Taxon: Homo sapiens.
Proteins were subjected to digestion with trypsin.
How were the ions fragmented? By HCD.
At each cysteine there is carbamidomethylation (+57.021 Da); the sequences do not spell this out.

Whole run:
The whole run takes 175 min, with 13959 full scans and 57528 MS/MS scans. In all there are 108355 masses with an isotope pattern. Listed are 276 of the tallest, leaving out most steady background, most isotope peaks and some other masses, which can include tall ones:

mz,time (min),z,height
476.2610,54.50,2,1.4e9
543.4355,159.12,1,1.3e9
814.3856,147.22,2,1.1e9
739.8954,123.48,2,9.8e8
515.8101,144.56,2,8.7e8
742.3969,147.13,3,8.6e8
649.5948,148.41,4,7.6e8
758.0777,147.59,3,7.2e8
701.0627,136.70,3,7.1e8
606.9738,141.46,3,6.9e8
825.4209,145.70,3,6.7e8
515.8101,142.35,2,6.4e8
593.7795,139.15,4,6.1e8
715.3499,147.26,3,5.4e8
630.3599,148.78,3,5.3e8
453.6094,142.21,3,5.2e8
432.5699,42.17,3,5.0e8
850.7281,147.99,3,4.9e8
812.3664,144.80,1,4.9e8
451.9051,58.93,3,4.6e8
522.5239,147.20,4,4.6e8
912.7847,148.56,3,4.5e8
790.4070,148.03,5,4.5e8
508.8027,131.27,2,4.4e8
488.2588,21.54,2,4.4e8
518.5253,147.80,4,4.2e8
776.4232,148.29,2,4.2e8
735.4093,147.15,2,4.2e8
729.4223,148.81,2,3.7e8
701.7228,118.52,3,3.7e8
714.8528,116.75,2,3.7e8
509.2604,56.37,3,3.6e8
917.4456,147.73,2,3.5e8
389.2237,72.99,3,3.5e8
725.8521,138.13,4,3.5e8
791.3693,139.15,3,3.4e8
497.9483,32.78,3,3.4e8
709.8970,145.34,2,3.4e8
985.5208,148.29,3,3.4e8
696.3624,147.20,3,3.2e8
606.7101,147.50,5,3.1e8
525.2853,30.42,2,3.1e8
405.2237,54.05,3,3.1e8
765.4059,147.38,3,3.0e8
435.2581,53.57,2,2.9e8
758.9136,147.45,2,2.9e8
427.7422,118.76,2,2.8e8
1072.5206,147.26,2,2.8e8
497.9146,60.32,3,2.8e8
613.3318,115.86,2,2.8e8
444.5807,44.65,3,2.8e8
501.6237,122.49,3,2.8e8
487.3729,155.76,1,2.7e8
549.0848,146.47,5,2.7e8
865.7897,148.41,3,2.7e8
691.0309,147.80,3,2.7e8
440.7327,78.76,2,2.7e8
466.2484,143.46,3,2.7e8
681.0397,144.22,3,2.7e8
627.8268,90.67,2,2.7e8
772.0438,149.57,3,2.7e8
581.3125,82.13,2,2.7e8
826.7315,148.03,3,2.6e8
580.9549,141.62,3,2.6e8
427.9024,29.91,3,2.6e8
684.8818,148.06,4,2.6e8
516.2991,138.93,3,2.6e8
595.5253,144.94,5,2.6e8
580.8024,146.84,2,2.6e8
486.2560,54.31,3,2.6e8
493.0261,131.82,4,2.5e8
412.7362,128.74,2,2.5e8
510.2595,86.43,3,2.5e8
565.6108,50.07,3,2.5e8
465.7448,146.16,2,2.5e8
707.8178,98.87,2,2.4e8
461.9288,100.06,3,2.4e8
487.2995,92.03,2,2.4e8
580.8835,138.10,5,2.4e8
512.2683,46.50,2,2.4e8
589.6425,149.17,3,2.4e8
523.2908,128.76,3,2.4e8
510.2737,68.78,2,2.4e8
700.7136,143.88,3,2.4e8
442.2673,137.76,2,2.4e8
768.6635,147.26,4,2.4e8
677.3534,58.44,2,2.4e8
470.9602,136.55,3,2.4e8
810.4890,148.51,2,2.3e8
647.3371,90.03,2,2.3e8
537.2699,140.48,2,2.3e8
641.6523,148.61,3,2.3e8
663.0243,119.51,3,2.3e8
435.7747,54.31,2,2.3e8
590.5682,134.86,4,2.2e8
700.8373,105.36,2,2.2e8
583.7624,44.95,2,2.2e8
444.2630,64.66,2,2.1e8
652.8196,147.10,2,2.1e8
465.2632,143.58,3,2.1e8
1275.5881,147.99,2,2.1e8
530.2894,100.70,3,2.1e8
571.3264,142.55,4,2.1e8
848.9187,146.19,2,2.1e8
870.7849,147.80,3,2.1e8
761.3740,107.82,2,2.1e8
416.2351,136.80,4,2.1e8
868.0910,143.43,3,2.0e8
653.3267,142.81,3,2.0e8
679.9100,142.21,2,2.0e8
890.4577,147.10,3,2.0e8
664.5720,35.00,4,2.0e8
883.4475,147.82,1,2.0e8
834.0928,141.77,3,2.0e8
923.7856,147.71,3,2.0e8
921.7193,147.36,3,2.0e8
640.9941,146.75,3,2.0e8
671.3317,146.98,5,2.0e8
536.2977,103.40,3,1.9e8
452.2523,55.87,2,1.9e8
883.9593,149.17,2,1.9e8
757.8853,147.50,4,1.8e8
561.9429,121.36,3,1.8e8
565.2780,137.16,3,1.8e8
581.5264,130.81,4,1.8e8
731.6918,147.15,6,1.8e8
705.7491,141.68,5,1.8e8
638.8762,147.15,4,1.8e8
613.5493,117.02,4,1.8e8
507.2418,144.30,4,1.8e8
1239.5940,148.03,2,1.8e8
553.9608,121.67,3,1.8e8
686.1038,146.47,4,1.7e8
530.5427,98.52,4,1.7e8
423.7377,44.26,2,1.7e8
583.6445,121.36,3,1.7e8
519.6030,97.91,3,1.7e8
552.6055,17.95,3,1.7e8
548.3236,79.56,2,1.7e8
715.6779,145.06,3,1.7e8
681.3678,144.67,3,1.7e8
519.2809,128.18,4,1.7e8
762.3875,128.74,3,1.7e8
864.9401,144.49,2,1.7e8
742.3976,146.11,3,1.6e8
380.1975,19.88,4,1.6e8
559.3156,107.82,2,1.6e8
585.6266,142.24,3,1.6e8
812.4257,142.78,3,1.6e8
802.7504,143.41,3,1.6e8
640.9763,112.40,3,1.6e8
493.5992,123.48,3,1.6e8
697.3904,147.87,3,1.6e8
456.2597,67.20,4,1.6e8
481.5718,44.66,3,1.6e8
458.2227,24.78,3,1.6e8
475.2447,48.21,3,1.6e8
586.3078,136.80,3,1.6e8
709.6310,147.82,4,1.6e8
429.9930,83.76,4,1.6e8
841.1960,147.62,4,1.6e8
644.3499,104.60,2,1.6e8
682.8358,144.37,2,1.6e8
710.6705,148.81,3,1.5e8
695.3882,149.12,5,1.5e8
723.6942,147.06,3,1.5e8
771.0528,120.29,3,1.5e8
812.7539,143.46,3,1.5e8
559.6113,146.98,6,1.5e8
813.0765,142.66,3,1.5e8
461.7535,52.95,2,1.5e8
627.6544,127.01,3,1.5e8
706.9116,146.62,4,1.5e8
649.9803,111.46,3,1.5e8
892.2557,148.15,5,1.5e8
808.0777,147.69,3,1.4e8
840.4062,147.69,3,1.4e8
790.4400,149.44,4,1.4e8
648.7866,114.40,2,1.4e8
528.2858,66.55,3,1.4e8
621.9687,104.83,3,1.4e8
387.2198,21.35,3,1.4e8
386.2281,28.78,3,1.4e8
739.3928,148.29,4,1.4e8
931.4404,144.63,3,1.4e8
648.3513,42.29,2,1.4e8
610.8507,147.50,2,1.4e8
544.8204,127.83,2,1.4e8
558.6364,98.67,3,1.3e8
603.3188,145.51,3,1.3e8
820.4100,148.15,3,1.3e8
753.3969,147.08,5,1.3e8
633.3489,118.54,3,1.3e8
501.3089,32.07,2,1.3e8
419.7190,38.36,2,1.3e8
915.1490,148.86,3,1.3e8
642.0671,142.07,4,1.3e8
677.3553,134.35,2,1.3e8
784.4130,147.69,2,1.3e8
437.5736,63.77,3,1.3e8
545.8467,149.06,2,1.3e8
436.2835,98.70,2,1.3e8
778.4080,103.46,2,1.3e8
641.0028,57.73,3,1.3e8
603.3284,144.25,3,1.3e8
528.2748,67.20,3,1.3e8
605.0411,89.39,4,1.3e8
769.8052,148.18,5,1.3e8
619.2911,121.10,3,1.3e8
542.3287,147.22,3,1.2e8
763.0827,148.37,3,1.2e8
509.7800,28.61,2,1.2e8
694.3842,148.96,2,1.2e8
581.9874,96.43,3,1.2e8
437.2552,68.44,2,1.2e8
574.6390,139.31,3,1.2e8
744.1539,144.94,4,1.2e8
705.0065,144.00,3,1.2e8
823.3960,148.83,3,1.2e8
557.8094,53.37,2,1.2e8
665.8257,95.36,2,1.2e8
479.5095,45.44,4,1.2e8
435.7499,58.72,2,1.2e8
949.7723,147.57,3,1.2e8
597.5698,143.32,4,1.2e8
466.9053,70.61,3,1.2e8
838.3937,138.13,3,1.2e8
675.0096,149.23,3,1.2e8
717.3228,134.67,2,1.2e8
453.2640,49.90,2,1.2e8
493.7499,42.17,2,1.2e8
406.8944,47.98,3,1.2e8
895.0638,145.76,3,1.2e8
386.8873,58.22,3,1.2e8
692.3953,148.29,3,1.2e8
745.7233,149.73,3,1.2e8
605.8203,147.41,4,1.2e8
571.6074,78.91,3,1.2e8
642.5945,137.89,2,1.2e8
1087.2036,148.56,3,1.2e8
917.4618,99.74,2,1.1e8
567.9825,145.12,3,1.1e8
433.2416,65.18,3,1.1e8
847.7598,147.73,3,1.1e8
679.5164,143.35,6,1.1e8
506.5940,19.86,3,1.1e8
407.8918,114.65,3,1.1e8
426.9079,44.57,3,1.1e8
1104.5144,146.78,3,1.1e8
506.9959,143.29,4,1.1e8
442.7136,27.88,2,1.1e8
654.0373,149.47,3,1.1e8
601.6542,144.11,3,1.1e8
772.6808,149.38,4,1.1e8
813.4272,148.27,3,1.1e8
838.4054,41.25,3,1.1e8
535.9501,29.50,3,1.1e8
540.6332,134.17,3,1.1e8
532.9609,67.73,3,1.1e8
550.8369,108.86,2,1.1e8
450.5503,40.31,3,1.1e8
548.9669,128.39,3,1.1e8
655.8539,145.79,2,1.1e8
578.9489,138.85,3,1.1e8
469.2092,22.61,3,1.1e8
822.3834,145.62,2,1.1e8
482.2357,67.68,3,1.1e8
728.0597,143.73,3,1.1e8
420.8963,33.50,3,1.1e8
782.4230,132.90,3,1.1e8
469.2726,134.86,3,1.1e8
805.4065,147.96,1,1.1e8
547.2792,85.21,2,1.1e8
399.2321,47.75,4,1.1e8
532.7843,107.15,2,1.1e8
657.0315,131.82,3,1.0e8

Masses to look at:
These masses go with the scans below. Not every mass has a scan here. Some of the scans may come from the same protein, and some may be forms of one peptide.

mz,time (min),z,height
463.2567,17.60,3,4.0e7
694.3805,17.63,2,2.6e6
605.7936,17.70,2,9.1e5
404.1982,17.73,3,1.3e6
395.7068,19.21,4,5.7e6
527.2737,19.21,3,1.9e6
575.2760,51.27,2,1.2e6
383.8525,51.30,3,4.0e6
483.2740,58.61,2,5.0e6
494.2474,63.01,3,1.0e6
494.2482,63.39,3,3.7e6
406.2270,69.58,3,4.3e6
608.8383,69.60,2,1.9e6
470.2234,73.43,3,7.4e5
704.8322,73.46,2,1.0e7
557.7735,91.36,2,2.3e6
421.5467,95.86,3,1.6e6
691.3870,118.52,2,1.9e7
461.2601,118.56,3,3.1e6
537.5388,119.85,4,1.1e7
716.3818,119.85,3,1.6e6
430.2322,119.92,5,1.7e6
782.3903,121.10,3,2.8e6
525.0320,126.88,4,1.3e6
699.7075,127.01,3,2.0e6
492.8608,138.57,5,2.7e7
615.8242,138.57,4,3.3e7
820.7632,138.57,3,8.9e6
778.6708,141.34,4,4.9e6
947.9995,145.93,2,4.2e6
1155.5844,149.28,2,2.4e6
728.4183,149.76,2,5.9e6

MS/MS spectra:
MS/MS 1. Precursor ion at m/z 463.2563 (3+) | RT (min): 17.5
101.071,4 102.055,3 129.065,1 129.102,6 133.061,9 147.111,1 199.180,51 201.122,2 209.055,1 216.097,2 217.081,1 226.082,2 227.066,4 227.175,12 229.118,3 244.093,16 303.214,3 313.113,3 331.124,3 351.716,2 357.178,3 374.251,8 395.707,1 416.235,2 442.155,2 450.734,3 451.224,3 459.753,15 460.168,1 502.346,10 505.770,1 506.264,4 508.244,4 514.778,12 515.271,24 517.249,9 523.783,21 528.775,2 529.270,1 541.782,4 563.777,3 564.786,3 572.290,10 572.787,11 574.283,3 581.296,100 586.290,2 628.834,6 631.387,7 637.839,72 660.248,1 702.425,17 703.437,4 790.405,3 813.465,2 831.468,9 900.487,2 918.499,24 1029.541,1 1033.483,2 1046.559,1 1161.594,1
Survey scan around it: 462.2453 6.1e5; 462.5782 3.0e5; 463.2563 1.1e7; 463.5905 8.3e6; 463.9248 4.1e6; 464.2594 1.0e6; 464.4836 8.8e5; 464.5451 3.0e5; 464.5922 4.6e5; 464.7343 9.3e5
Marked peaks: {"y1 +K": 147.11, "y2 +R": 303.21, "y3 +A": 374.25, "y4 +K": 502.35, "y5 +E": 631.39, "y6 +A": 702.43, "y6 2+": 351.72, "y7 +E": 831.47, "y7 2+": 416.24, "y8 +S": 918.50, "y8 2+": 459.75, "y9 +Q": 1046.56, "y9 2+": 523.78, "y10 +D": 1161.59, "y10 2+": 581.30, "y11 2+ +L": 637.84, "b2 +IL": 227.18, "y1-H2O": 129.10, "y8-H2O": 900.49, "y9-NH3": 1029.54, "y9-H2O 2+": 514.78, "y9-NH3 2+": 515.27, "y10-H2O 2+": 572.29, "y10-NH3 2+": 572.79, "y11-H2O 2+": 628.83, "a2": 199.18, "LD-CO internal": 201.12, "QS internal": 216.10, "SE internal": 217.08, "LD internal": 229.12, "DQ internal": 244.09, "DQS-H2O internal": 313.11, "DQS internal": 331.12, "LDQ internal": 357.18, "DQSE internal": 460.17, "immonium Q": 101.07, "immonium E": 102.06}
Hits: {"ILDQSEAEKARK": "99%"}
From: Major vault protein (MVP, Q14764)

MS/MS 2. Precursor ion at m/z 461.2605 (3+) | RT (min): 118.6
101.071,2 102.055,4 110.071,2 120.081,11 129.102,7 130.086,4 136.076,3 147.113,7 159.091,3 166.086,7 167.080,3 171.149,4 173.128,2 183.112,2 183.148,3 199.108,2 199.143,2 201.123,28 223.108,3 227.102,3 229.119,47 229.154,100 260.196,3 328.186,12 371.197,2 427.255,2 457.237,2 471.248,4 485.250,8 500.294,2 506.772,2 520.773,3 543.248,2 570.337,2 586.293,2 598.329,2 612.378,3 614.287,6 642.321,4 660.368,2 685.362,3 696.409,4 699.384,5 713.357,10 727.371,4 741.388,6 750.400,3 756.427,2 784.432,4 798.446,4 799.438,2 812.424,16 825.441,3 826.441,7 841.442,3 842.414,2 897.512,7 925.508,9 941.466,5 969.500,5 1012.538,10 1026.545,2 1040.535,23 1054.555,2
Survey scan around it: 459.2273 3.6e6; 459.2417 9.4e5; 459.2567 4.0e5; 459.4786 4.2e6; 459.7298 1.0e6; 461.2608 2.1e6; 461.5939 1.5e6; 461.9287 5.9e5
Marked peaks: {"y2 +PL": 229.15, "b2 +VE": 229.12, "b3 +V": 328.19, "b4 +V": 427.26, "b7 +EER": 841.44, "b8 +Q": 969.50, "b8 2+": 485.25, "b9 +A": 1040.54, "b9 2+": 520.77, "a2": 201.12, "a9": 1012.54, "VV-CO internal": 171.15, "VV internal": 199.14, "immonium Q": 101.07, "immonium E": 102.06}
Hits: {"VEVVEERQAIPL": "99%"}
From: Major vault protein (MVP, Q14764)

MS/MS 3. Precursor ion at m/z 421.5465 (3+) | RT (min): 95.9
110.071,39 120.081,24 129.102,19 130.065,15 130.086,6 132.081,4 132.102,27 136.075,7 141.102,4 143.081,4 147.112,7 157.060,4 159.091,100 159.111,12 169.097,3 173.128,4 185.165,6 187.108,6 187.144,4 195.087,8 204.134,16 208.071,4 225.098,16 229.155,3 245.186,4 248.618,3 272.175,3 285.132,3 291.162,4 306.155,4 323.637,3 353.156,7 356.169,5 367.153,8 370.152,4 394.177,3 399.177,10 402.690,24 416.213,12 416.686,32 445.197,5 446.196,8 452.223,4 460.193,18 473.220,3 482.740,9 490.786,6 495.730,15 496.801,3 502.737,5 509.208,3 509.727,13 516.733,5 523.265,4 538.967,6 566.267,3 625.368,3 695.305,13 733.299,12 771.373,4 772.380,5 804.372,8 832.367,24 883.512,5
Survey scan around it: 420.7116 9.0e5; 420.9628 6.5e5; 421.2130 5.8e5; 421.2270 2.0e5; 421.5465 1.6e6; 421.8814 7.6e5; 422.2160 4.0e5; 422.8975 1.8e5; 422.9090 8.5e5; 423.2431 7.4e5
Marked peaks: {"y1 +I": 132.10, "y2 +L": 245.19, "b2 +VS": 187.11, "b4 +HQ": 452.22, "b5 +A": 523.27, "b7 +GD": 695.31, "b8 +H": 832.37, "b8 2+": 416.69, "b9 2+ +W": 509.73, "b10 2+ +L": 566.27, "b2-H2O": 169.10, "b3-H2O": 306.16, "a2": 159.11, "a8": 804.37, "SH internal": 225.10, "SHQ internal": 353.16, "immonium H": 110.07, "immonium W": 159.09}
Hits: {"VSHQAGDHWLI": "99%"}
From: Major vault protein (MVP, Q14764)

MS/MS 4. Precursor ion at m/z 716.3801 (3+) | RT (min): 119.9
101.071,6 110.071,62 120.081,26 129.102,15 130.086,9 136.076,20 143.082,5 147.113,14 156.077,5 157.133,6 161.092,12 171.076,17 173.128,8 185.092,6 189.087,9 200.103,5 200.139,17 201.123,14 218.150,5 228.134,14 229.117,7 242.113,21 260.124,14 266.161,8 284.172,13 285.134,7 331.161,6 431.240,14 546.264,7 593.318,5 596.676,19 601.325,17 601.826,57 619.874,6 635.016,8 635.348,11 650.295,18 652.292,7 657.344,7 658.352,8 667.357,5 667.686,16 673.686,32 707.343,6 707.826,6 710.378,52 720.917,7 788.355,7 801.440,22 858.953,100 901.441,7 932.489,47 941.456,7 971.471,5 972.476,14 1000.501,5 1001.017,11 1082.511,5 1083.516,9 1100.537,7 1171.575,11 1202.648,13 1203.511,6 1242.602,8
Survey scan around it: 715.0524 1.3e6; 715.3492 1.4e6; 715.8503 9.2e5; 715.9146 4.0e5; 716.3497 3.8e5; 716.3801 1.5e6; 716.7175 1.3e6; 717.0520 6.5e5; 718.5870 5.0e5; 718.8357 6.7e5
Marked peaks: {"y1 +K": 147.11, "y2 +H": 284.17, "y3 +F": 431.24, "y4 +D": 546.26, "b13 2+": 619.87, "b16 2+ +TFD": 801.44, "b17 2+ +D": 858.95, "b18 2+ +F": 932.49, "b19 2+ +H": 1001.02, "y1-H2O": 129.10, "y1-NH3": 130.09, "y2-H2O": 266.16, "a2": 157.13, "precursor-H2O 3+": 710.38, "VT-CO internal": 173.13, "VT internal": 201.12, "GAV internal": 228.13, "FH internal": 285.13, "immonium H": 110.07, "immonium F": 120.08}
Hits: {"AIASRVRGAVASVTFDDFHK": "90%"}
From: Major vault protein (MVP, Q14764)

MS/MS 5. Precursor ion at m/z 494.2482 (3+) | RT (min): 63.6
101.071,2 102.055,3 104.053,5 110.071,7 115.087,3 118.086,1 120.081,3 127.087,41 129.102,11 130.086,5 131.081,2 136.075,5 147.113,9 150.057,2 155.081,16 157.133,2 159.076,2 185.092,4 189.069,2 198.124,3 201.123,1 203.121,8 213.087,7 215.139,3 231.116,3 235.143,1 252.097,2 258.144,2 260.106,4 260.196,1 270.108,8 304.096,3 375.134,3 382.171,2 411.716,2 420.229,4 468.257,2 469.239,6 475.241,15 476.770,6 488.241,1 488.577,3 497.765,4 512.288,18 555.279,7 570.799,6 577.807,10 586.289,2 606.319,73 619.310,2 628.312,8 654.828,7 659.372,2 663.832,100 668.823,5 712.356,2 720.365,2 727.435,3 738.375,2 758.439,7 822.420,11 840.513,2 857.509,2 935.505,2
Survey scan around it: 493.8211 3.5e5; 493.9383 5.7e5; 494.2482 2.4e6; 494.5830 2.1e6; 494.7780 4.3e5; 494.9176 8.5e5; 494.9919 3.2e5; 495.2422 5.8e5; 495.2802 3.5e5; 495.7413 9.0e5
Marked peaks: {"y5": 586.29, "y7 2+ +PR": 420.23, "y8 2+ +L": 476.77, "y9 2+ +A": 512.29, "y10 2+ +M": 577.81, "y11 2+ +G": 606.32, "y12 2+ +D": 663.83, "y13 2+ +P": 712.36, "y13 3+": 475.24, "b2 +GP": 155.08, "b3 +D": 270.11, "y7-NH3": 822.42, "y7-NH3 2+": 411.72, "y8-NH3": 935.51, "y8-NH3 2+": 468.26, "y12-H2O 2+": 654.83, "b3-H2O": 252.10, "a2": 127.09, "precursor-H2O 3+": 488.24, "precursor-NH3 3+": 488.58, "PD-CO internal": 185.09, "GM internal": 189.07, "PD internal": 213.09, "GMA internal": 260.11, "DGM internal": 304.10, "DGMA internal": 375.13, "immonium Q": 101.07, "immonium M": 104.05}
Hits: {"GPDGMALPRPRDQA": "99%"}
From: Major vault protein (MVP, Q14764)

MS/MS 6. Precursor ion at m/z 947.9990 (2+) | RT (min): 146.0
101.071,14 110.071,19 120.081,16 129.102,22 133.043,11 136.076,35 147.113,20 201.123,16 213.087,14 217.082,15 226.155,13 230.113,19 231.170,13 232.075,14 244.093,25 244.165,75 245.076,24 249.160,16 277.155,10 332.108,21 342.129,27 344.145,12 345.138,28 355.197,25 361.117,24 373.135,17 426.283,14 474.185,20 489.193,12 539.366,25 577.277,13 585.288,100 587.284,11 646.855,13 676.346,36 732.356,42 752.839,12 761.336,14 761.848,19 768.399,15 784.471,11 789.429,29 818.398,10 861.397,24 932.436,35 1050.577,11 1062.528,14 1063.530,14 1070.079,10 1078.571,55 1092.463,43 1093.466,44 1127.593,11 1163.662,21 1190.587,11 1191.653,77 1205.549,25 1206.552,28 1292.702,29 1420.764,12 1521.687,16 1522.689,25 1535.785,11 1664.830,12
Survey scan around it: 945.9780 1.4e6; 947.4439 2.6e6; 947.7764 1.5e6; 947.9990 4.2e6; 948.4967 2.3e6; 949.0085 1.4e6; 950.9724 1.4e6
Marked peaks: {"y2 +VL": 231.17, "b4": 426.28, "b5 +I": 539.37, "b8 +GST": 784.47, "b10 +YM": 1078.57, "b11 +L": 1191.65, "b12 +T": 1292.70, "b12 2+": 646.86, "b13 +Q": 1420.76, "b14 +D": 1535.79, "b14 2+": 768.40, "b15 +E": 1664.83, "y5-H2O": 585.29, "a10": 1050.58, "a11": 1163.66, "DEV internal": 344.15, "TQD internal": 345.14, "QDE internal": 373.14, "TQDE internal": 474.19, "immonium Q": 101.07, "immonium Y": 136.08}
Hits: {"VRAVIGSTYMLTQDEVL": "99%"}
From: Major vault protein (MVP, Q14764)

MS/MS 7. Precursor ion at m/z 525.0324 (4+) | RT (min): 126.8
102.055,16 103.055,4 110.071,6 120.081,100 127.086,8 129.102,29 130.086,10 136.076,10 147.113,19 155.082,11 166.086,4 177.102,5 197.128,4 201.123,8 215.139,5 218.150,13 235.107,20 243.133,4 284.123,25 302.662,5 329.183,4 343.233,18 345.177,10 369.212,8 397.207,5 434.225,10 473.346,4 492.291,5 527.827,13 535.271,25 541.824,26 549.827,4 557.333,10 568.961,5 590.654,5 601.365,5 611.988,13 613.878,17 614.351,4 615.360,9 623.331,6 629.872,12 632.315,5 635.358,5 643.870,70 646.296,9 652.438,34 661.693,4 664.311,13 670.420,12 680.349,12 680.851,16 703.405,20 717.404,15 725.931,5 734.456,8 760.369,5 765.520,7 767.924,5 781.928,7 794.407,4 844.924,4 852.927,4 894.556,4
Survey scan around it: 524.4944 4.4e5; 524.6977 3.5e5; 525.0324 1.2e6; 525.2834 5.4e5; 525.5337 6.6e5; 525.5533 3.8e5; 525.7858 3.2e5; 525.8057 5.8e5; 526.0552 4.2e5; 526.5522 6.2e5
Marked peaks: {"y1 +K": 147.11, "y2 +A": 218.15, "y4 +SE": 434.23, "y5 +T": 535.27, "y6 +E": 664.31, "y18 3+": 661.69, "b9 2+": 492.29, "b10 2+ +V": 541.82, "b11 2+ +F": 615.36, "b12 2+ +G": 643.87, "b13 2+ +F": 717.40, "b14 2+ +E": 781.93, "y1-H2O": 129.10, "y1-NH3": 130.09, "y2-NH3": 201.12, "y3-H2O": 329.18, "y6-H2O": 646.30, "b12-NH3 2+": 635.36, "immonium E": 102.06, "immonium F": 120.08}
Hits: {"NSARIIRTAVFGFETSEAK": "99%"}
From: Major vault protein (MVP, Q14764)

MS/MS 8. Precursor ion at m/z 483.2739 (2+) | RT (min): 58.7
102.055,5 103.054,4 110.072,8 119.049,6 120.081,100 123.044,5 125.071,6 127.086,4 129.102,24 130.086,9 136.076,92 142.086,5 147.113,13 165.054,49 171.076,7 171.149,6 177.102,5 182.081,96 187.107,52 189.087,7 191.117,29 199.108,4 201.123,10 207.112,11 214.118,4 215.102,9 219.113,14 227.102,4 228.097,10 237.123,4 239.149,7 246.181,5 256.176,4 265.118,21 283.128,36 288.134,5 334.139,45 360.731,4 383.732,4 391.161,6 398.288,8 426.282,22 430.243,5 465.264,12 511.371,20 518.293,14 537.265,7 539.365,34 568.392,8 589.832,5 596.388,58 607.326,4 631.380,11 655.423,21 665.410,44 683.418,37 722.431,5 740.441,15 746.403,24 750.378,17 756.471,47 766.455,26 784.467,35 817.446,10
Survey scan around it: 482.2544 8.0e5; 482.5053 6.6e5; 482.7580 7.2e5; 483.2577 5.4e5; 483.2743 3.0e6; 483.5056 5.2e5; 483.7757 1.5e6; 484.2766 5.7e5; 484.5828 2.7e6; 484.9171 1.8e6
Against scan 6, the neutral mass is about 929.45 Da lighter. The peaks in common include that scan's b4, b5 and b8.
Marked peaks: {"y1 +Y": 182.08, "y2 +T": 283.13, "b2 +VR": 256.18, "b4 +AV": 426.28, "b5 +I": 539.37, "b6 +G": 596.39, "b7 +S": 683.42, "b8 +T": 784.47, "y2-H2O": 265.12, "b2-NH3": 239.15, "b7-H2O": 665.41, "b8-H2O": 766.46, "b8-H2O 2+": 383.73, "a4": 398.29, "a5": 511.37, "a6": 568.39, "a7": 655.42, "a8": 756.47, "ST-H2O internal": 171.08, "ST internal": 189.09, "immonium Y": 136.08}
Hits: {"VRAVIGSTY": "99%"}
From: Major vault protein (MVP, Q14764)

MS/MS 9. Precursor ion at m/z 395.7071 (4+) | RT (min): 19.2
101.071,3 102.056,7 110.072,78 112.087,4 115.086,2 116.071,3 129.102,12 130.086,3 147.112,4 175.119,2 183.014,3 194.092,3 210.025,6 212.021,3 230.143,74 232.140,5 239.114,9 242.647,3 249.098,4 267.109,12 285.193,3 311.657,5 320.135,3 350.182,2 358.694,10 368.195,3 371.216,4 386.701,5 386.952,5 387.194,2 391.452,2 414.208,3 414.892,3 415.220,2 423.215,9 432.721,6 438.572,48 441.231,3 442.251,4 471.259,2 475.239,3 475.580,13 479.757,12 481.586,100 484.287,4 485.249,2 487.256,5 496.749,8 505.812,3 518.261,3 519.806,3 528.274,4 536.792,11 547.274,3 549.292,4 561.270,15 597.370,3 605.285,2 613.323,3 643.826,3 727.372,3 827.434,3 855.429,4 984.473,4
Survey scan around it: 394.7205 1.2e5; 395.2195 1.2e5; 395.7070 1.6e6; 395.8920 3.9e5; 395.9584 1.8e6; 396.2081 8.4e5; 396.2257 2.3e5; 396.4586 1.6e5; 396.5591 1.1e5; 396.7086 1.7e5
Marked peaks: {"y1 +R": 175.12, "y2 +G": 232.14, "y3 3+ +R": 130.09, "y4 2+ +A": 230.14, "y6 2+ +QE": 358.69, "y7 2+ +E": 423.22, "y8 2+ +L": 479.76, "y10 3+ +QR": 414.89, "y11 3+ +A": 438.57, "y12 3+ +E": 481.59, "b2 +HE": 267.11, "b5 2+ +AQR": 311.66, "b6 2+ +L": 368.20, "b7 2+ +E": 432.72, "b8 2+ +Q": 496.75, "b9 2+ +E": 561.27, "y3-NH3": 371.22, "y4-NH3": 442.25, "y6-NH3 2+": 350.18, "y7-H2O 2+": 414.21, "y9-NH3 2+": 549.29, "y10-NH3 2+": 613.32, "b2-H2O": 249.10, "b3-H2O": 320.14, "a2": 239.11, "precursor-NH3 4+": 391.45, "EAQR internal": 485.25, "immonium Q": 101.07, "immonium E": 102.06, "immonium H": 110.07, "immonium R-NH3": 112.09}
Hits: {"HEAQRLEQEARGR": "99%"}
From: Major vault protein (MVP, Q14764)

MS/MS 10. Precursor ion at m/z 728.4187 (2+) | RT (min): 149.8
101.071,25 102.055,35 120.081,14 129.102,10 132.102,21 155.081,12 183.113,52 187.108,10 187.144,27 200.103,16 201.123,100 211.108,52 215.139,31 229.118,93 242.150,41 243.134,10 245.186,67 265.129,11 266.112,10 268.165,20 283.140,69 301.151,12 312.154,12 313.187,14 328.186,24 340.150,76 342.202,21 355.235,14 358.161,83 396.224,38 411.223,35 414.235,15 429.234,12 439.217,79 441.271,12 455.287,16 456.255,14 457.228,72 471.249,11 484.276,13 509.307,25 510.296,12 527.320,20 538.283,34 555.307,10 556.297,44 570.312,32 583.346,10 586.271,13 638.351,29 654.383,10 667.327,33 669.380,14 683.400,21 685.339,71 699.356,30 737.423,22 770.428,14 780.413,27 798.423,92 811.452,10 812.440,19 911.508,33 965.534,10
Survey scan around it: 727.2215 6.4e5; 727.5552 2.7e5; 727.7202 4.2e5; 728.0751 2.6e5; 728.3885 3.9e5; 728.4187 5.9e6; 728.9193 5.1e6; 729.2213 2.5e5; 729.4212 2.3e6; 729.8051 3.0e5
Marked peaks: {"y1 +I": 132.10, "y2 +I": 245.19, "b2 +EV": 229.12, "b3 +E": 358.16, "b4 +V": 457.23, "b5 +V": 556.30, "b6 +E": 685.34, "b7 +I": 798.42, "b8 +I": 911.51, "y5-H2O": 527.32, "b2-H2O": 211.11, "b3-H2O": 340.15, "b4-H2O": 439.22, "b5-H2O": 538.28, "b6-H2O": 667.33, "b7-H2O": 780.41, "a1": 102.06, "a2": 201.12, "a4": 429.23, "a7": 770.43, "TI-CO internal": 187.14, "QA internal": 200.10, "TI internal": 215.14, "IQ internal": 242.15, "EI internal": 243.13, "QAT-H2O internal": 283.14, "QAT internal": 301.15, "IQA internal": 313.19, "VEV internal": 328.19, "VEI internal": 342.20, "IIQ internal": 355.24, "IQAT internal": 414.24, "VVEI internal": 441.27, "VEII internal": 455.29, "EIIQ internal": 484.28, "immonium Q": 101.07}
Hits: {"EVEVVEIIQATII": "99%"}
From: Major vault protein (MVP, Q14764)

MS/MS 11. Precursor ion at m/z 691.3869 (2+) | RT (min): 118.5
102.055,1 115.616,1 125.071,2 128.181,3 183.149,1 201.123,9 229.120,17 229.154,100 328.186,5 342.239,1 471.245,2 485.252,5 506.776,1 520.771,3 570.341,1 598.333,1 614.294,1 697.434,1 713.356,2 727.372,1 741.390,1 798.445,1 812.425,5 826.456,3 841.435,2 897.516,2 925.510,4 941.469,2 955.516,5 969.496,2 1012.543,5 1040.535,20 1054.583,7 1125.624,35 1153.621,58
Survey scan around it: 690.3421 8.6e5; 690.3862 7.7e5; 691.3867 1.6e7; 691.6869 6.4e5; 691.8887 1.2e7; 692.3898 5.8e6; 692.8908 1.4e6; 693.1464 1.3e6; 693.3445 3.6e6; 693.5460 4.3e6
The same neutral mass as scan 2, in a different charge state and at about the same time. Recurring here: that scan's b2, b3, b7, b8, b8 2+, b9, b9 2+ and y2.
Marked peaks: {"y2 +PL": 229.15, "y3 +I": 342.24, "y6 +RQA": 697.43, "y8 +EE": 955.52, "y9 +V": 1054.58, "b2 +VE": 229.12, "b3 +V": 328.19, "b7": 841.44, "b8 +Q": 969.50, "b8 2+": 485.25, "b9 +A": 1040.54, "b9 2+": 520.77, "b10 +I": 1153.62, "a2": 201.12, "a9": 1012.54, "a10": 1125.62, "immonium E": 102.06}
Hits: {"VEVVEERQAIPL": "99%"}
From: Major vault protein (MVP, Q14764)

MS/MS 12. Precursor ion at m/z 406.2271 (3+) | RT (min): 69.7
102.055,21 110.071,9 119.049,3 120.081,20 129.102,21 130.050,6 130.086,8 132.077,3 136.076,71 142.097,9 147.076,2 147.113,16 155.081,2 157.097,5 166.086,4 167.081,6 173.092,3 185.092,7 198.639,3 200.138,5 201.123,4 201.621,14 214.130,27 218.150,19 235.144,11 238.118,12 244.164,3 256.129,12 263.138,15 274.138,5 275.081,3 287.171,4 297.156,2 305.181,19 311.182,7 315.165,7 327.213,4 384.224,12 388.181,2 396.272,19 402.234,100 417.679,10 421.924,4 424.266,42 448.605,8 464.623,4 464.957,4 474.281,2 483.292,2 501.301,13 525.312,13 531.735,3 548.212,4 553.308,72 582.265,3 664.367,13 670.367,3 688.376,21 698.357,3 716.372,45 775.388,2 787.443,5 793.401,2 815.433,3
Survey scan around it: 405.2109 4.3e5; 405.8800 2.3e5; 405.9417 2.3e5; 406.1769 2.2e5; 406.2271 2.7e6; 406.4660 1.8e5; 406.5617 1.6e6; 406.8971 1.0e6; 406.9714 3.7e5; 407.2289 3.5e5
Marked peaks: {"y1 +K": 147.11, "y2 +A": 218.15, "y3 +S": 305.18, "y4 +P": 402.23, "y4 2+": 201.62, "y5 +V": 501.30, "y6 +Y": 664.37, "y7 +E": 793.40, "b2 +RG": 214.13, "b3 +P": 311.18, "b4 +L": 424.27, "b5 +E": 553.31, "b6 +Y": 716.37, "b7 +V": 815.43, "y1-H2O": 129.10, "y1-NH3": 130.09, "y2-H2O": 200.14, "y2-NH3": 201.12, "y3-H2O": 287.17, "y4-H2O": 384.22, "y5-H2O": 483.29, "b6-H2O": 698.36, "a4": 396.27, "a5": 525.31, "a6": 688.38, "a7": 787.44, "GP internal": 155.08, "PS-CO internal": 157.10, "PS-H2O internal": 167.08, "PS internal": 185.09, "YV-CO internal": 235.14, "PSA-H2O internal": 238.12, "PSA internal": 256.13, "YV internal": 263.14, "immonium E": 102.06, "immonium Y": 136.08}
Hits: {"RGPLEYVPSAK": "99%"}
From: Major vault protein (MVP, Q14764)

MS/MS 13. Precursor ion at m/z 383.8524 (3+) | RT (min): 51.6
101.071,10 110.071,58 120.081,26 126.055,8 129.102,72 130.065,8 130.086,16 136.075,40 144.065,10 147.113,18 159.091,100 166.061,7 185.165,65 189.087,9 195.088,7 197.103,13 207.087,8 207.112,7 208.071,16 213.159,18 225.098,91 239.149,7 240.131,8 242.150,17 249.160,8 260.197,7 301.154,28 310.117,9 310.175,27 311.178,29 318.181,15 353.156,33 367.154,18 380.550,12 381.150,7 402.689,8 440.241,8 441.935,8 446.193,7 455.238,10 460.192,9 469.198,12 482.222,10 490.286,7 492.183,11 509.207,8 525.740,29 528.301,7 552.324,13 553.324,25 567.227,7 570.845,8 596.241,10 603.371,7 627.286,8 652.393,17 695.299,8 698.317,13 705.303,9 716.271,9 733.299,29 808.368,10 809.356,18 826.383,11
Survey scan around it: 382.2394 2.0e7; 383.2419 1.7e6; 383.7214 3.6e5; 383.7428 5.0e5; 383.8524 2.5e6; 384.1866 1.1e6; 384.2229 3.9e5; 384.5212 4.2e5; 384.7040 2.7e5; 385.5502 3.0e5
Marked peaks: {"y2 +WL": 318.18, "y3 +H": 455.24, "y5 +GD": 627.29, "y6 +A": 698.32, "y7 +Q": 826.38, "y8 2+ +H": 482.22, "y9 2+ +S": 525.74, "b7": 695.30, "y7-H2O": 808.37, "y7-NH3": 809.36, "SHQ internal": 353.16, "AGDH internal": 381.15, "immonium Q": 101.07, "immonium H": 110.07, "immonium W": 159.09}
Hits: {"VSHQAGDHWL": "98%"}
From: Major vault protein (MVP, Q14764)

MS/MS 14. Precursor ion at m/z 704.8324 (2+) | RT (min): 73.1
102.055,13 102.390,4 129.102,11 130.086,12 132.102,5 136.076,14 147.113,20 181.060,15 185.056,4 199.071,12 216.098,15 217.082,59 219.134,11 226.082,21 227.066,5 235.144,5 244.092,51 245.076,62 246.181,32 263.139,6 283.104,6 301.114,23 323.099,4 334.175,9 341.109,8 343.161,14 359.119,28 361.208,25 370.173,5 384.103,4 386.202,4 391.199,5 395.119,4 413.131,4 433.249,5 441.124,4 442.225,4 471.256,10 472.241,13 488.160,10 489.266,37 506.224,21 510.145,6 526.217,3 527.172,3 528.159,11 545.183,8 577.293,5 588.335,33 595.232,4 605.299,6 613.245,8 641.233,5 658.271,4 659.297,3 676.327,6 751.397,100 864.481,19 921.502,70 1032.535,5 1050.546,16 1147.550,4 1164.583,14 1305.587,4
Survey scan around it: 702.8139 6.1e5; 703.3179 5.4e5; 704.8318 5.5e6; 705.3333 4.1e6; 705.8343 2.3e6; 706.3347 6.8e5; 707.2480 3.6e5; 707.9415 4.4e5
Marked peaks: {"y1 +K": 147.11, "y2 +V": 246.18, "y3 +D": 361.21, "y4 +Q": 489.27, "y5 +V": 588.34, "y6 +Y": 751.40, "y7 +I": 864.48, "y8 +G": 921.50, "y9 +E": 1050.55, "y10 +N": 1164.58, "b2 +DE": 245.08, "b3 +N": 359.12, "b4 +E": 488.16, "b5 +G": 545.18, "b6 +I": 658.27, "y1-H2O": 129.10, "y1-NH3": 130.09, "y4-H2O": 471.26, "y4-NH3": 472.24, "y9-H2O": 1032.54, "b2-H2O": 227.07, "b3-H2O": 341.11, "b5-H2O": 527.17, "b5-NH3": 528.16, "a2": 217.08, "EN-CO internal": 216.10, "EN-H2O internal": 226.08, "YV-CO internal": 235.14, "EN internal": 244.09, "YV internal": 263.14, "NEG-H2O internal": 283.10, "NEG internal": 301.11, "GIY internal": 334.18, "VQD internal": 343.16, "YVQ internal": 391.20, "VQDV internal": 442.23, "YVQD internal": 506.22, "immonium E": 102.06, "immonium Y": 136.08}
Hits: {"DENEGIYVQDVK": "99%"}
From: Major vault protein (MVP, Q14764)

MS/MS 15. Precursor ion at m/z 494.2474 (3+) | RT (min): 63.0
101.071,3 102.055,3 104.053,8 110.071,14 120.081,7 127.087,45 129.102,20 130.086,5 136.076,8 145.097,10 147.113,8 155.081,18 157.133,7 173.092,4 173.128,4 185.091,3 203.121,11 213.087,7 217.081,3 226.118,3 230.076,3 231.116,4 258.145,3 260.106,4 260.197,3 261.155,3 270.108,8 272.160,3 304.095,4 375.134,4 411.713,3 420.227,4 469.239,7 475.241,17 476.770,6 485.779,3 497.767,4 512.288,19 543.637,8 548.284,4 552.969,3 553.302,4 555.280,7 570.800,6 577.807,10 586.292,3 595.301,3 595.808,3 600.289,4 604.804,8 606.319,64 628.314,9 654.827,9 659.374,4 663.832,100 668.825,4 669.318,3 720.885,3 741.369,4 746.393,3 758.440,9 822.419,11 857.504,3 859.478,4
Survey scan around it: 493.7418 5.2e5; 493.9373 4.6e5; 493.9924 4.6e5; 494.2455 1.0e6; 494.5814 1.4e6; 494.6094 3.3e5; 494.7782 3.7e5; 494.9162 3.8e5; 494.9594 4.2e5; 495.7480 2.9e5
The same precursor as scan 5. Recurring here: scan 5's y5, y7 2+, y8 2+, y9 2+, y10 2+, y11 2+, y12 2+ and y13 3+.
Marked peaks: {"y5": 586.29, "y7 2+ +PR": 420.23, "y8 2+ +L": 476.77, "y9 2+ +A": 512.29, "y10 2+ +M": 577.81, "y11 2+ +G": 606.32, "y12 2+ +D": 663.83, "y13 3+ +P": 475.24, "b2 +GP": 155.08, "b3 +D": 270.11, "y7-NH3": 822.42, "y7-NH3 2+": 411.71, "y12-H2O 2+": 654.83, "a2": 127.09, "PD-CO internal": 185.09, "PD internal": 213.09, "GMA internal": 260.11, "DGM internal": 304.10, "DGMA internal": 375.13, "immonium Q": 101.07, "immonium M": 104.05}
Hits: {"GPDGMALPRPRDQA": "99%"}
From: Major vault protein (MVP, Q14764)

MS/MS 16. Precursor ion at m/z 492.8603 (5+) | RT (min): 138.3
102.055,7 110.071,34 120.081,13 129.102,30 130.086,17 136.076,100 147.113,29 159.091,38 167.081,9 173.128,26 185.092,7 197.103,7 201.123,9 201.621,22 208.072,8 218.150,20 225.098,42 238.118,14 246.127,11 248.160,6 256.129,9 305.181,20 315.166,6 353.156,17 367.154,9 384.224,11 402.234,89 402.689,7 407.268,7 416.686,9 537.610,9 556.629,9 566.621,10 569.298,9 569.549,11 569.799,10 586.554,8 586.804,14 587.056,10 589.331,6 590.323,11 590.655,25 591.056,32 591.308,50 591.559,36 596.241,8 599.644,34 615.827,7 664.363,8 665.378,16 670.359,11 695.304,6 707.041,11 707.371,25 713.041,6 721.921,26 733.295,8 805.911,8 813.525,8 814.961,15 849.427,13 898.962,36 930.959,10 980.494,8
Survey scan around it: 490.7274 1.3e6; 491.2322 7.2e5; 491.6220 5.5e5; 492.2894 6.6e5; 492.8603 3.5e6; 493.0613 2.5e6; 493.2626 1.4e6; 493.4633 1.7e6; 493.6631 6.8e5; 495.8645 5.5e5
Compared with scan 12, the neutral mass is about 1243.61 Da heavier. Shared peaks include scan 12's y1, y2, y3, y4, y4 2+ and y6.
Marked peaks: {"y1 +K": 147.11, "y2 +A": 218.15, "y3 +S": 305.18, "y4 +P": 402.23, "y4 2+": 201.62, "y6 +YV": 664.36, "y12 2+": 665.38, "y13 2+ +L": 721.92, "y14 2+ +W": 814.96, "y15 3+ +H": 589.33, "y18 3+ +AGD": 670.36, "y19 3+ +Q": 713.04, "b7": 695.30, "b8 2+ +H": 416.69, "b15 3+": 556.63, "b16 2+ +E": 898.96, "b16 3+": 599.64, "b17 2+ +Y": 980.49, "y1-H2O": 129.10, "y1-NH3": 130.09, "y2-NH3": 201.12, "y4-H2O": 384.22, "precursor 4+": 615.83, "PS-H2O internal": 167.08, "PS internal": 185.09, "SH-CO internal": 197.10, "SH internal": 225.10, "PSA-H2O internal": 238.12, "PSA internal": 256.13, "SHQ internal": 353.16, "immonium E": 102.06, "immonium H": 110.07, "immonium Y": 136.08, "immonium W": 159.09}
Hits: {"VSHQAGDHWLIRGPLEYVPSAK": "99%"}
From: Major vault protein (MVP, Q14764)

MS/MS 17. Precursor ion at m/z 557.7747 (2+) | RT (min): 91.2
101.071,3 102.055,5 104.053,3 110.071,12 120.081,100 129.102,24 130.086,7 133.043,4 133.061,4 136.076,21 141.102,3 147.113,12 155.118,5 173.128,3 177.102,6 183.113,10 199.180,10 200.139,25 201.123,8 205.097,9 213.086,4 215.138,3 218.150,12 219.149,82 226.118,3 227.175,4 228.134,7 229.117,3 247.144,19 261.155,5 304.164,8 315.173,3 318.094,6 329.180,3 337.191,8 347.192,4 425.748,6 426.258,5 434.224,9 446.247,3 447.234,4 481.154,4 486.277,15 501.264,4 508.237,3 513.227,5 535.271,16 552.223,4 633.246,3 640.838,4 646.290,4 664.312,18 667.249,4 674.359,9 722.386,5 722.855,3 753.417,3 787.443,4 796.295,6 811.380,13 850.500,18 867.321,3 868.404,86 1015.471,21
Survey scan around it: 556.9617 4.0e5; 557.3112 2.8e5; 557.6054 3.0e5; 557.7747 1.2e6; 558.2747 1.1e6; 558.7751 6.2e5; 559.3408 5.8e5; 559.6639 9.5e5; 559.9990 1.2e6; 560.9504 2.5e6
Against scan 7, the neutral mass is about 982.57 Da lighter. The peaks in common include that scan's y1, y2, y4, y5 and y6.
Marked peaks: {"y1 +K": 147.11, "y2 +A": 218.15, "y3 +E": 347.19, "y4 +S": 434.22, "y5 +T": 535.27, "y6 +E": 664.31, "y7 +F": 811.38, "y8 +G": 868.40, "y9 +F": 1015.47, "y9 2+": 508.24, "b2 +VF": 247.14, "b3 +G": 304.16, "y1-H2O": 129.10, "y1-NH3": 130.09, "y2-H2O": 200.14, "y2-NH3": 201.12, "y3-H2O": 329.18, "a2": 219.15, "FG-CO internal": 177.10, "FG internal": 205.10, "immonium E": 102.06, "immonium F": 120.08}
Hits: {"VFGFETSEAK": "99%"}
From: Major vault protein (MVP, Q14764)

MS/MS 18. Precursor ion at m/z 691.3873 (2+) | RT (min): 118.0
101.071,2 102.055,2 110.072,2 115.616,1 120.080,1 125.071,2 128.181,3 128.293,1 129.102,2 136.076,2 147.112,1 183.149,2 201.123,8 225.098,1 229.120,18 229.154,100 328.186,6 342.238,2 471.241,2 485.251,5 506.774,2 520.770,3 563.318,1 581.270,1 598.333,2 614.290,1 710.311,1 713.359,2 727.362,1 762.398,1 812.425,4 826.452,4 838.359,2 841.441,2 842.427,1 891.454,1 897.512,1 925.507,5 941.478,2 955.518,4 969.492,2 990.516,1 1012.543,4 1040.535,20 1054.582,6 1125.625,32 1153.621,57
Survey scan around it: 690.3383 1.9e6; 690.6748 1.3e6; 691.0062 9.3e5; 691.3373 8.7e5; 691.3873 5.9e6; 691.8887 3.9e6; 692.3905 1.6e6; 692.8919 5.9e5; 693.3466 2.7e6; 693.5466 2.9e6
The same neutral mass as scan 2, at another charge. The peaks in common include scan 2's b2, b3, b7, b8, b8 2+, b9, b9 2+ and y2.
Marked peaks: {"y2 +PL": 229.15, "y3 +I": 342.24, "y8": 955.52, "y9 +V": 1054.58, "b2 +VE": 229.12, "b3 +V": 328.19, "b7": 841.44, "b8 +Q": 969.49, "b8 2+": 485.25, "b9 +A": 1040.54, "b9 2+": 520.77, "b10 +I": 1153.62, "a2": 201.12, "a9": 1012.54, "a10": 1125.63, "immonium Q": 101.07, "immonium E": 102.06}
Hits: {"VEVVEERQAIPL": "99%"}
From: Major vault protein (MVP, Q14764)

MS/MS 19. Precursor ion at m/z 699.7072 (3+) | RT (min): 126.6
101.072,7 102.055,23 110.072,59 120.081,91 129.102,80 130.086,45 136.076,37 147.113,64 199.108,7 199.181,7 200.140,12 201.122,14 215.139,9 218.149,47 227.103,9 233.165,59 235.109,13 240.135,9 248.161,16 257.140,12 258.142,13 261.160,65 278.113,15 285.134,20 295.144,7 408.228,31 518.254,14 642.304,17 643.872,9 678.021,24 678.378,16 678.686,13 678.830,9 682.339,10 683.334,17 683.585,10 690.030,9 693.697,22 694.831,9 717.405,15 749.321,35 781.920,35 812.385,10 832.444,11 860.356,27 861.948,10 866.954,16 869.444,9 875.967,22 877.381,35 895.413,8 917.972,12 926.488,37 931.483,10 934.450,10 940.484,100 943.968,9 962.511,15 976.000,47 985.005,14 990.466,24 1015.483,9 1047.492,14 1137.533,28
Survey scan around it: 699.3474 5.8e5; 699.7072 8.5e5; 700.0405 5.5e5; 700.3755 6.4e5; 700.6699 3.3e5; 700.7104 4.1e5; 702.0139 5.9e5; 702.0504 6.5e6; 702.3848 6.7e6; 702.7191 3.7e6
The same neutral mass as scan 7, at another charge and at about the same time. Recurring here: that scan's b12 2+, b13 2+, b14 2+, y1 and y2.
Marked peaks: {"y1 +K": 147.11, "y2 +A": 218.15, "y9": 1015.48, "b12 2+": 643.87, "b13 2+ +F": 717.41, "b14 2+ +E": 781.92, "b15 2+ +T": 832.44, "b16 2+ +S": 875.97, "b17 2+ +E": 940.48, "b18 2+ +A": 976.00, "y1-H2O": 129.10, "y1-NH3": 130.09, "y2-H2O": 200.14, "y2-NH3": 201.12, "y5-NH3": 518.25, "b16-H2O 2+": 866.95, "b17-H2O 2+": 931.48, "precursor-H2O 3+": 693.70, "immonium E": 102.06, "immonium F": 120.08}
Hits: {"NSARIIRTAVFGFETSEAK": "90%"}
From: Major vault protein (MVP, Q14764)

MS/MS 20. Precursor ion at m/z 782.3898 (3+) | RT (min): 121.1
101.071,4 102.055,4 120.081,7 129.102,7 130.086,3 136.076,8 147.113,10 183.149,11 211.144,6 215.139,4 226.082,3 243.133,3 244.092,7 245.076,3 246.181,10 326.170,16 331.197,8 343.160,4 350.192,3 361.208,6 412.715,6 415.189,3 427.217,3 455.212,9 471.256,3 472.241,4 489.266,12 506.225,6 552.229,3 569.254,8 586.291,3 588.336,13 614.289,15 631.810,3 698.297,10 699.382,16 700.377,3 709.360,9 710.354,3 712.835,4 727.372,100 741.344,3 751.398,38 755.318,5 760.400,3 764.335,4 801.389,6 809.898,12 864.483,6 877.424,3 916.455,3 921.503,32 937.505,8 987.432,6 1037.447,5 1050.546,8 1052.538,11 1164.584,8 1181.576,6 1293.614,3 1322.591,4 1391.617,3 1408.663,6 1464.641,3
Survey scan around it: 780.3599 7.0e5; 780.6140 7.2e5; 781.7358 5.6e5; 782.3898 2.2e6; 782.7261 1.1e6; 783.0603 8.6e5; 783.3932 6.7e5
Against scan 14, this peptide measures about 936.50 Da heavier. The peaks in common include scan 14's y3, y4, y5, y6, y7, y8, y9 and y10. Shifted by that mass: scan 14's b2 to 1181.58 (b10 here).
Marked peaks: {"y1 +K": 147.11, "y2 +V": 246.18, "y3 +D": 361.21, "y4 +Q": 489.27, "y5 +V": 588.34, "y6 +Y": 751.40, "y7 +I": 864.48, "y8 +G": 921.50, "y9 +E": 1050.55, "y10 +N": 1164.58, "y11 +E": 1293.61, "y12 +D": 1408.66, "y14 2+ +PL": 809.90, "b3 +EER": 415.19, "b5 +QA": 614.29, "b6 +I": 727.37, "b7 2+ +P": 412.72, "b8 +L": 937.51, "b9 +D": 1052.54, "b10 +E": 1181.58, "b12 2+ +NE": 712.84, "b13 2+ +G": 741.34, "y1-H2O": 129.10, "y1-NH3": 130.09, "y4-H2O": 471.26, "y4-NH3": 472.24, "y12-NH3": 1391.62, "y14-NH3 2+": 801.39, "b6-H2O": 709.36, "b6-NH3": 710.35, "b13-NH3": 1464.64, "a1": 102.06, "a5": 586.29, "a6": 699.38, "IP-CO internal": 183.15, "IP internal": 211.14, "EN-H2O internal": 226.08, "EN internal": 244.09, "DE internal": 245.08, "PLD internal": 326.17, "VQD internal": 343.16, "PLDE internal": 455.21, "YVQD internal": 506.23, "PLDEN internal": 569.25, "PLDENE internal": 698.30, "immonium Q": 101.07, "immonium Y": 136.08}
Hits: {"EERQAIPLDENEGIYVQDVK": "99%"}
From: Major vault protein (MVP, Q14764)

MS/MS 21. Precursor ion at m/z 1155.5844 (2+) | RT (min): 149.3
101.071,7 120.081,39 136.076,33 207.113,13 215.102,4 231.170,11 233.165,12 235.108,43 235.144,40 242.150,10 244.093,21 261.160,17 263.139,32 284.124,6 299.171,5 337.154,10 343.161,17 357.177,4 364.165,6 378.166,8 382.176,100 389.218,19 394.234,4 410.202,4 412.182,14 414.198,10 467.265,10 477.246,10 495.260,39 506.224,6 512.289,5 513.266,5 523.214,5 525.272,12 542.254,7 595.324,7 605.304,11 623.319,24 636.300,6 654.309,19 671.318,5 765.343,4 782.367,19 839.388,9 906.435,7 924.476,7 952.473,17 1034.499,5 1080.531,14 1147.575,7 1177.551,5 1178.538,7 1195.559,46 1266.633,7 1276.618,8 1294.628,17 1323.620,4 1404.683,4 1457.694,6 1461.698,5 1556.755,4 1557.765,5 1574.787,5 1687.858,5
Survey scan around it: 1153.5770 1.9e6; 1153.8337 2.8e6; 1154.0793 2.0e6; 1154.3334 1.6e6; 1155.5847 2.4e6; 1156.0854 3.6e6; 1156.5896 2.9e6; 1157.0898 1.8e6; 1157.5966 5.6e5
Marked peaks: {"y2 +VL": 231.17, "y3 +Y": 394.23, "y15": 1687.86, "b2 +SF": 235.11, "b3 +F": 382.18, "b4 +L": 495.26, "b5 +Q": 623.32, "b8 +PGE": 906.44, "b9 +Q": 1034.50, "b10 +L": 1147.58, "b11 +E": 1276.62, "b12 +Q": 1404.68, "b13 +G": 1461.70, "b14 +I": 1574.79, "b3-H2O": 364.17, "b4-H2O": 477.25, "b5-H2O": 605.30, "b14-NH3": 1557.77, "a2": 207.11, "a4": 467.27, "a5": 595.32, "DV internal": 215.10, "FL-CO internal": 233.17, "VY-CO internal": 235.14, "LQ internal": 242.15, "QD internal": 244.09, "FL internal": 261.16, "VY internal": 263.14, "PGE internal": 284.12, "QGI internal": 299.17, "QDV internal": 343.16, "IQD internal": 357.18, "DVY internal": 378.17, "FLQ internal": 389.22, "QPGE internal": 412.18, "GIQD internal": 414.20, "QDVY internal": 506.22, "PGEQLE internal": 654.31, "immonium Q": 101.07, "immonium F": 120.08, "immonium Y": 136.08}
Hits: {"SFFLQPGEQLEQGIQDVYVL": "99%"}
From: Major vault protein (MVP, Q14764)

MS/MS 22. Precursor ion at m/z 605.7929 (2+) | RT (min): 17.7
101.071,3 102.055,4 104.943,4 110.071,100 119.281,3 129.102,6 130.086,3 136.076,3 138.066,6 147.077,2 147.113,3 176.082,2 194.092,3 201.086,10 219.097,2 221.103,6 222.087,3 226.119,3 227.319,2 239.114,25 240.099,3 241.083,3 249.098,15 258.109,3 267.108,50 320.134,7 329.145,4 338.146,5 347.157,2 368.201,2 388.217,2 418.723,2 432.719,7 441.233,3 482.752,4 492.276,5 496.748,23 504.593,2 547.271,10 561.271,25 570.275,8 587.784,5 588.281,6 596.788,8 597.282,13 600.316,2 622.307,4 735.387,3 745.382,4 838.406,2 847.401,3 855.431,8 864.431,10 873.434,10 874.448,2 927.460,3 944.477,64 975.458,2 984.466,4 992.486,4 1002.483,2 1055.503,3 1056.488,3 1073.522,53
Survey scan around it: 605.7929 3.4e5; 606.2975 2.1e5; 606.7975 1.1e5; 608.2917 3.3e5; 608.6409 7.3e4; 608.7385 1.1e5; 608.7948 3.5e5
Relative to scan 9, the neutral mass is about 369.23 Da lighter. Recurring here: that scan's b2, b6 2+, b7 2+, b8 2+ and b9 2+.
Marked peaks: {"y2 +EA": 219.10, "y3 +Q": 347.16, "y6 +RLE": 745.38, "y7 +Q": 873.43, "y8 +A": 944.48, "y9 +E": 1073.52, "b2 +HE": 267.11, "b3 +A": 338.15, "b5 +QR": 622.31, "b6 +L": 735.39, "b6 2+": 368.20, "b7 +E": 864.43, "b7 2+": 432.72, "b8 +Q": 992.49, "b8 2+": 496.75, "b9 2+ +E": 561.27, "y2-H2O": 201.09, "y3-H2O": 329.15, "y7-H2O": 855.43, "y8-NH3": 927.46, "y9-H2O": 1055.50, "y9-NH3": 1056.49, "b2-H2O": 249.10, "b3-H2O": 320.13, "b7-NH3": 847.40, "b8-NH3": 975.46, "a2": 239.11, "precursor-H2O 2+": 596.79, "precursor-NH3 2+": 597.28, "EQ-H2O internal": 240.10, "EQ internal": 258.11, "immonium Q": 101.07, "immonium E": 102.06, "immonium H": 110.07}
Hits: {"HEAQRLEQEA": "99%"}
From: Major vault protein (MVP, Q14764)

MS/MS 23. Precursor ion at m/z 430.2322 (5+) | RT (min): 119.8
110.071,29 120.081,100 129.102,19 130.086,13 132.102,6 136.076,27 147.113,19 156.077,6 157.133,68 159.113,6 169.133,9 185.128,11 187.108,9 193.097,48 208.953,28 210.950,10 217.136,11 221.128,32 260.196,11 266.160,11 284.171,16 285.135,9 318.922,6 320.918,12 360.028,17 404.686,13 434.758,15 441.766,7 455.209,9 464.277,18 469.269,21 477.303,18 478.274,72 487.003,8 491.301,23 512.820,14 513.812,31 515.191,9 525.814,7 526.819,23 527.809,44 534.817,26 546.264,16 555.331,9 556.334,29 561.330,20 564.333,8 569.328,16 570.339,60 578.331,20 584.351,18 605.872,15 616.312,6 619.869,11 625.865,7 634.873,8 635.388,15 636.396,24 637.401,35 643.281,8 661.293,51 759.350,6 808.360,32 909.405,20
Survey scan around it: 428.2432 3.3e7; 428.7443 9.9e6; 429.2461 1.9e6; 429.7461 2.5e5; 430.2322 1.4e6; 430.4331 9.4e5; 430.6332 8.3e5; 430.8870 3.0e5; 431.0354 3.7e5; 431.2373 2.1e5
The same neutral mass as scan 4, at another charge and at about the same time. Recurring here: that scan's b13 2+, y1, y2 and y4.
Marked peaks: {"y1 +K": 147.11, "y2 +H": 284.17, "y4 +DF": 546.26, "y5 +D": 661.29, "y6 +F": 808.36, "y6 2+": 404.69, "y7 +T": 909.41, "y7 2+": 455.21, "b2 +AI": 185.13, "b9 2+": 441.77, "b10 2+ +V": 491.30, "b11 2+ +A": 526.82, "b12 2+ +S": 570.34, "b13 2+ +V": 619.87, "y1-H2O": 129.10, "y1-NH3": 130.09, "y2-H2O": 266.16, "y5-H2O": 643.28, "b12-H2O 2+": 561.33, "a2": 157.13, "SV-CO internal": 159.11, "SV internal": 187.11, "FH internal": 285.14, "DDFH internal": 515.19, "immonium H": 110.07, "immonium F": 120.08}
Hits: {"AIASRVRGAVASVTFDDFHK": "99%"}
From: Major vault protein (MVP, Q14764)

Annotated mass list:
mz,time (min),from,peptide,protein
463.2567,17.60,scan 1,ILDQSEAEKARK,MVP
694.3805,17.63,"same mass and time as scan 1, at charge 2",ILDQSEAEKARK,MVP
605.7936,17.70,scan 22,HEAQRLEQEA,MVP
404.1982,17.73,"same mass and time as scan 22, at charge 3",HEAQRLEQEA,MVP
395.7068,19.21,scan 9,HEAQRLEQEARGR,MVP
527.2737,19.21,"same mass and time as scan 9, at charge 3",HEAQRLEQEARGR,MVP
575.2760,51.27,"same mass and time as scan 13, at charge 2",VSHQAGDHWL,MVP
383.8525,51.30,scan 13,VSHQAGDHWL,MVP
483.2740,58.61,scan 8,VRAVIGSTY,MVP
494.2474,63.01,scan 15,GPDGMALPRPRDQA,MVP
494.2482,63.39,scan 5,GPDGMALPRPRDQA,MVP
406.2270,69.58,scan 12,RGPLEYVPSAK,MVP
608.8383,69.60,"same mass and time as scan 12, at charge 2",RGPLEYVPSAK,MVP
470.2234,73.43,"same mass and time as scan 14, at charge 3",DENEGIYVQDVK,MVP
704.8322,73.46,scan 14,DENEGIYVQDVK,MVP
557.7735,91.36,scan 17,VFGFETSEAK,MVP
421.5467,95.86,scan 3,VSHQAGDHWLI,MVP
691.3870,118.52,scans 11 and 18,VEVVEERQAIPL,MVP
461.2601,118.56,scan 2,VEVVEERQAIPL,MVP
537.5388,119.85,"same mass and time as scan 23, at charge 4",AIASRVRGAVASVTFDDFHK,MVP
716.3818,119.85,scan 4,AIASRVRGAVASVTFDDFHK,MVP
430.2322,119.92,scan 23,AIASRVRGAVASVTFDDFHK,MVP
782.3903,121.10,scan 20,EERQAIPLDENEGIYVQDVK,MVP
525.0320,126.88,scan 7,NSARIIRTAVFGFETSEAK,MVP
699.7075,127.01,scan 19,NSARIIRTAVFGFETSEAK,MVP
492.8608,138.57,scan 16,VSHQAGDHWLIRGPLEYVPSAK,MVP
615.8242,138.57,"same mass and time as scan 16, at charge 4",VSHQAGDHWLIRGPLEYVPSAK,MVP
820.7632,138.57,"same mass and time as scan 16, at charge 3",VSHQAGDHWLIRGPLEYVPSAK,MVP
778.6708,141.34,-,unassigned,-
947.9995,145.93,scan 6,VRAVIGSTYMLTQDEVL,MVP
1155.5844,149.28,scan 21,SFFLQPGEQLEQGIQDVYVL,MVP
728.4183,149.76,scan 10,EVEVVEIIQATII,MVP

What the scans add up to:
- Scans 1, 2, 3, 4, 5, 6, 7, 8, 9, 10, 11, 12, 13, 14, 15, 16, 17, 18, 19, 20, 21, 22 and 23: 18 peptides of Major vault protein (MVP, Q14764). These scans cover residues 156-168, 307-326, 349-394, 398-414, 574-626, 675-687 and 693-704 of its 893 residues.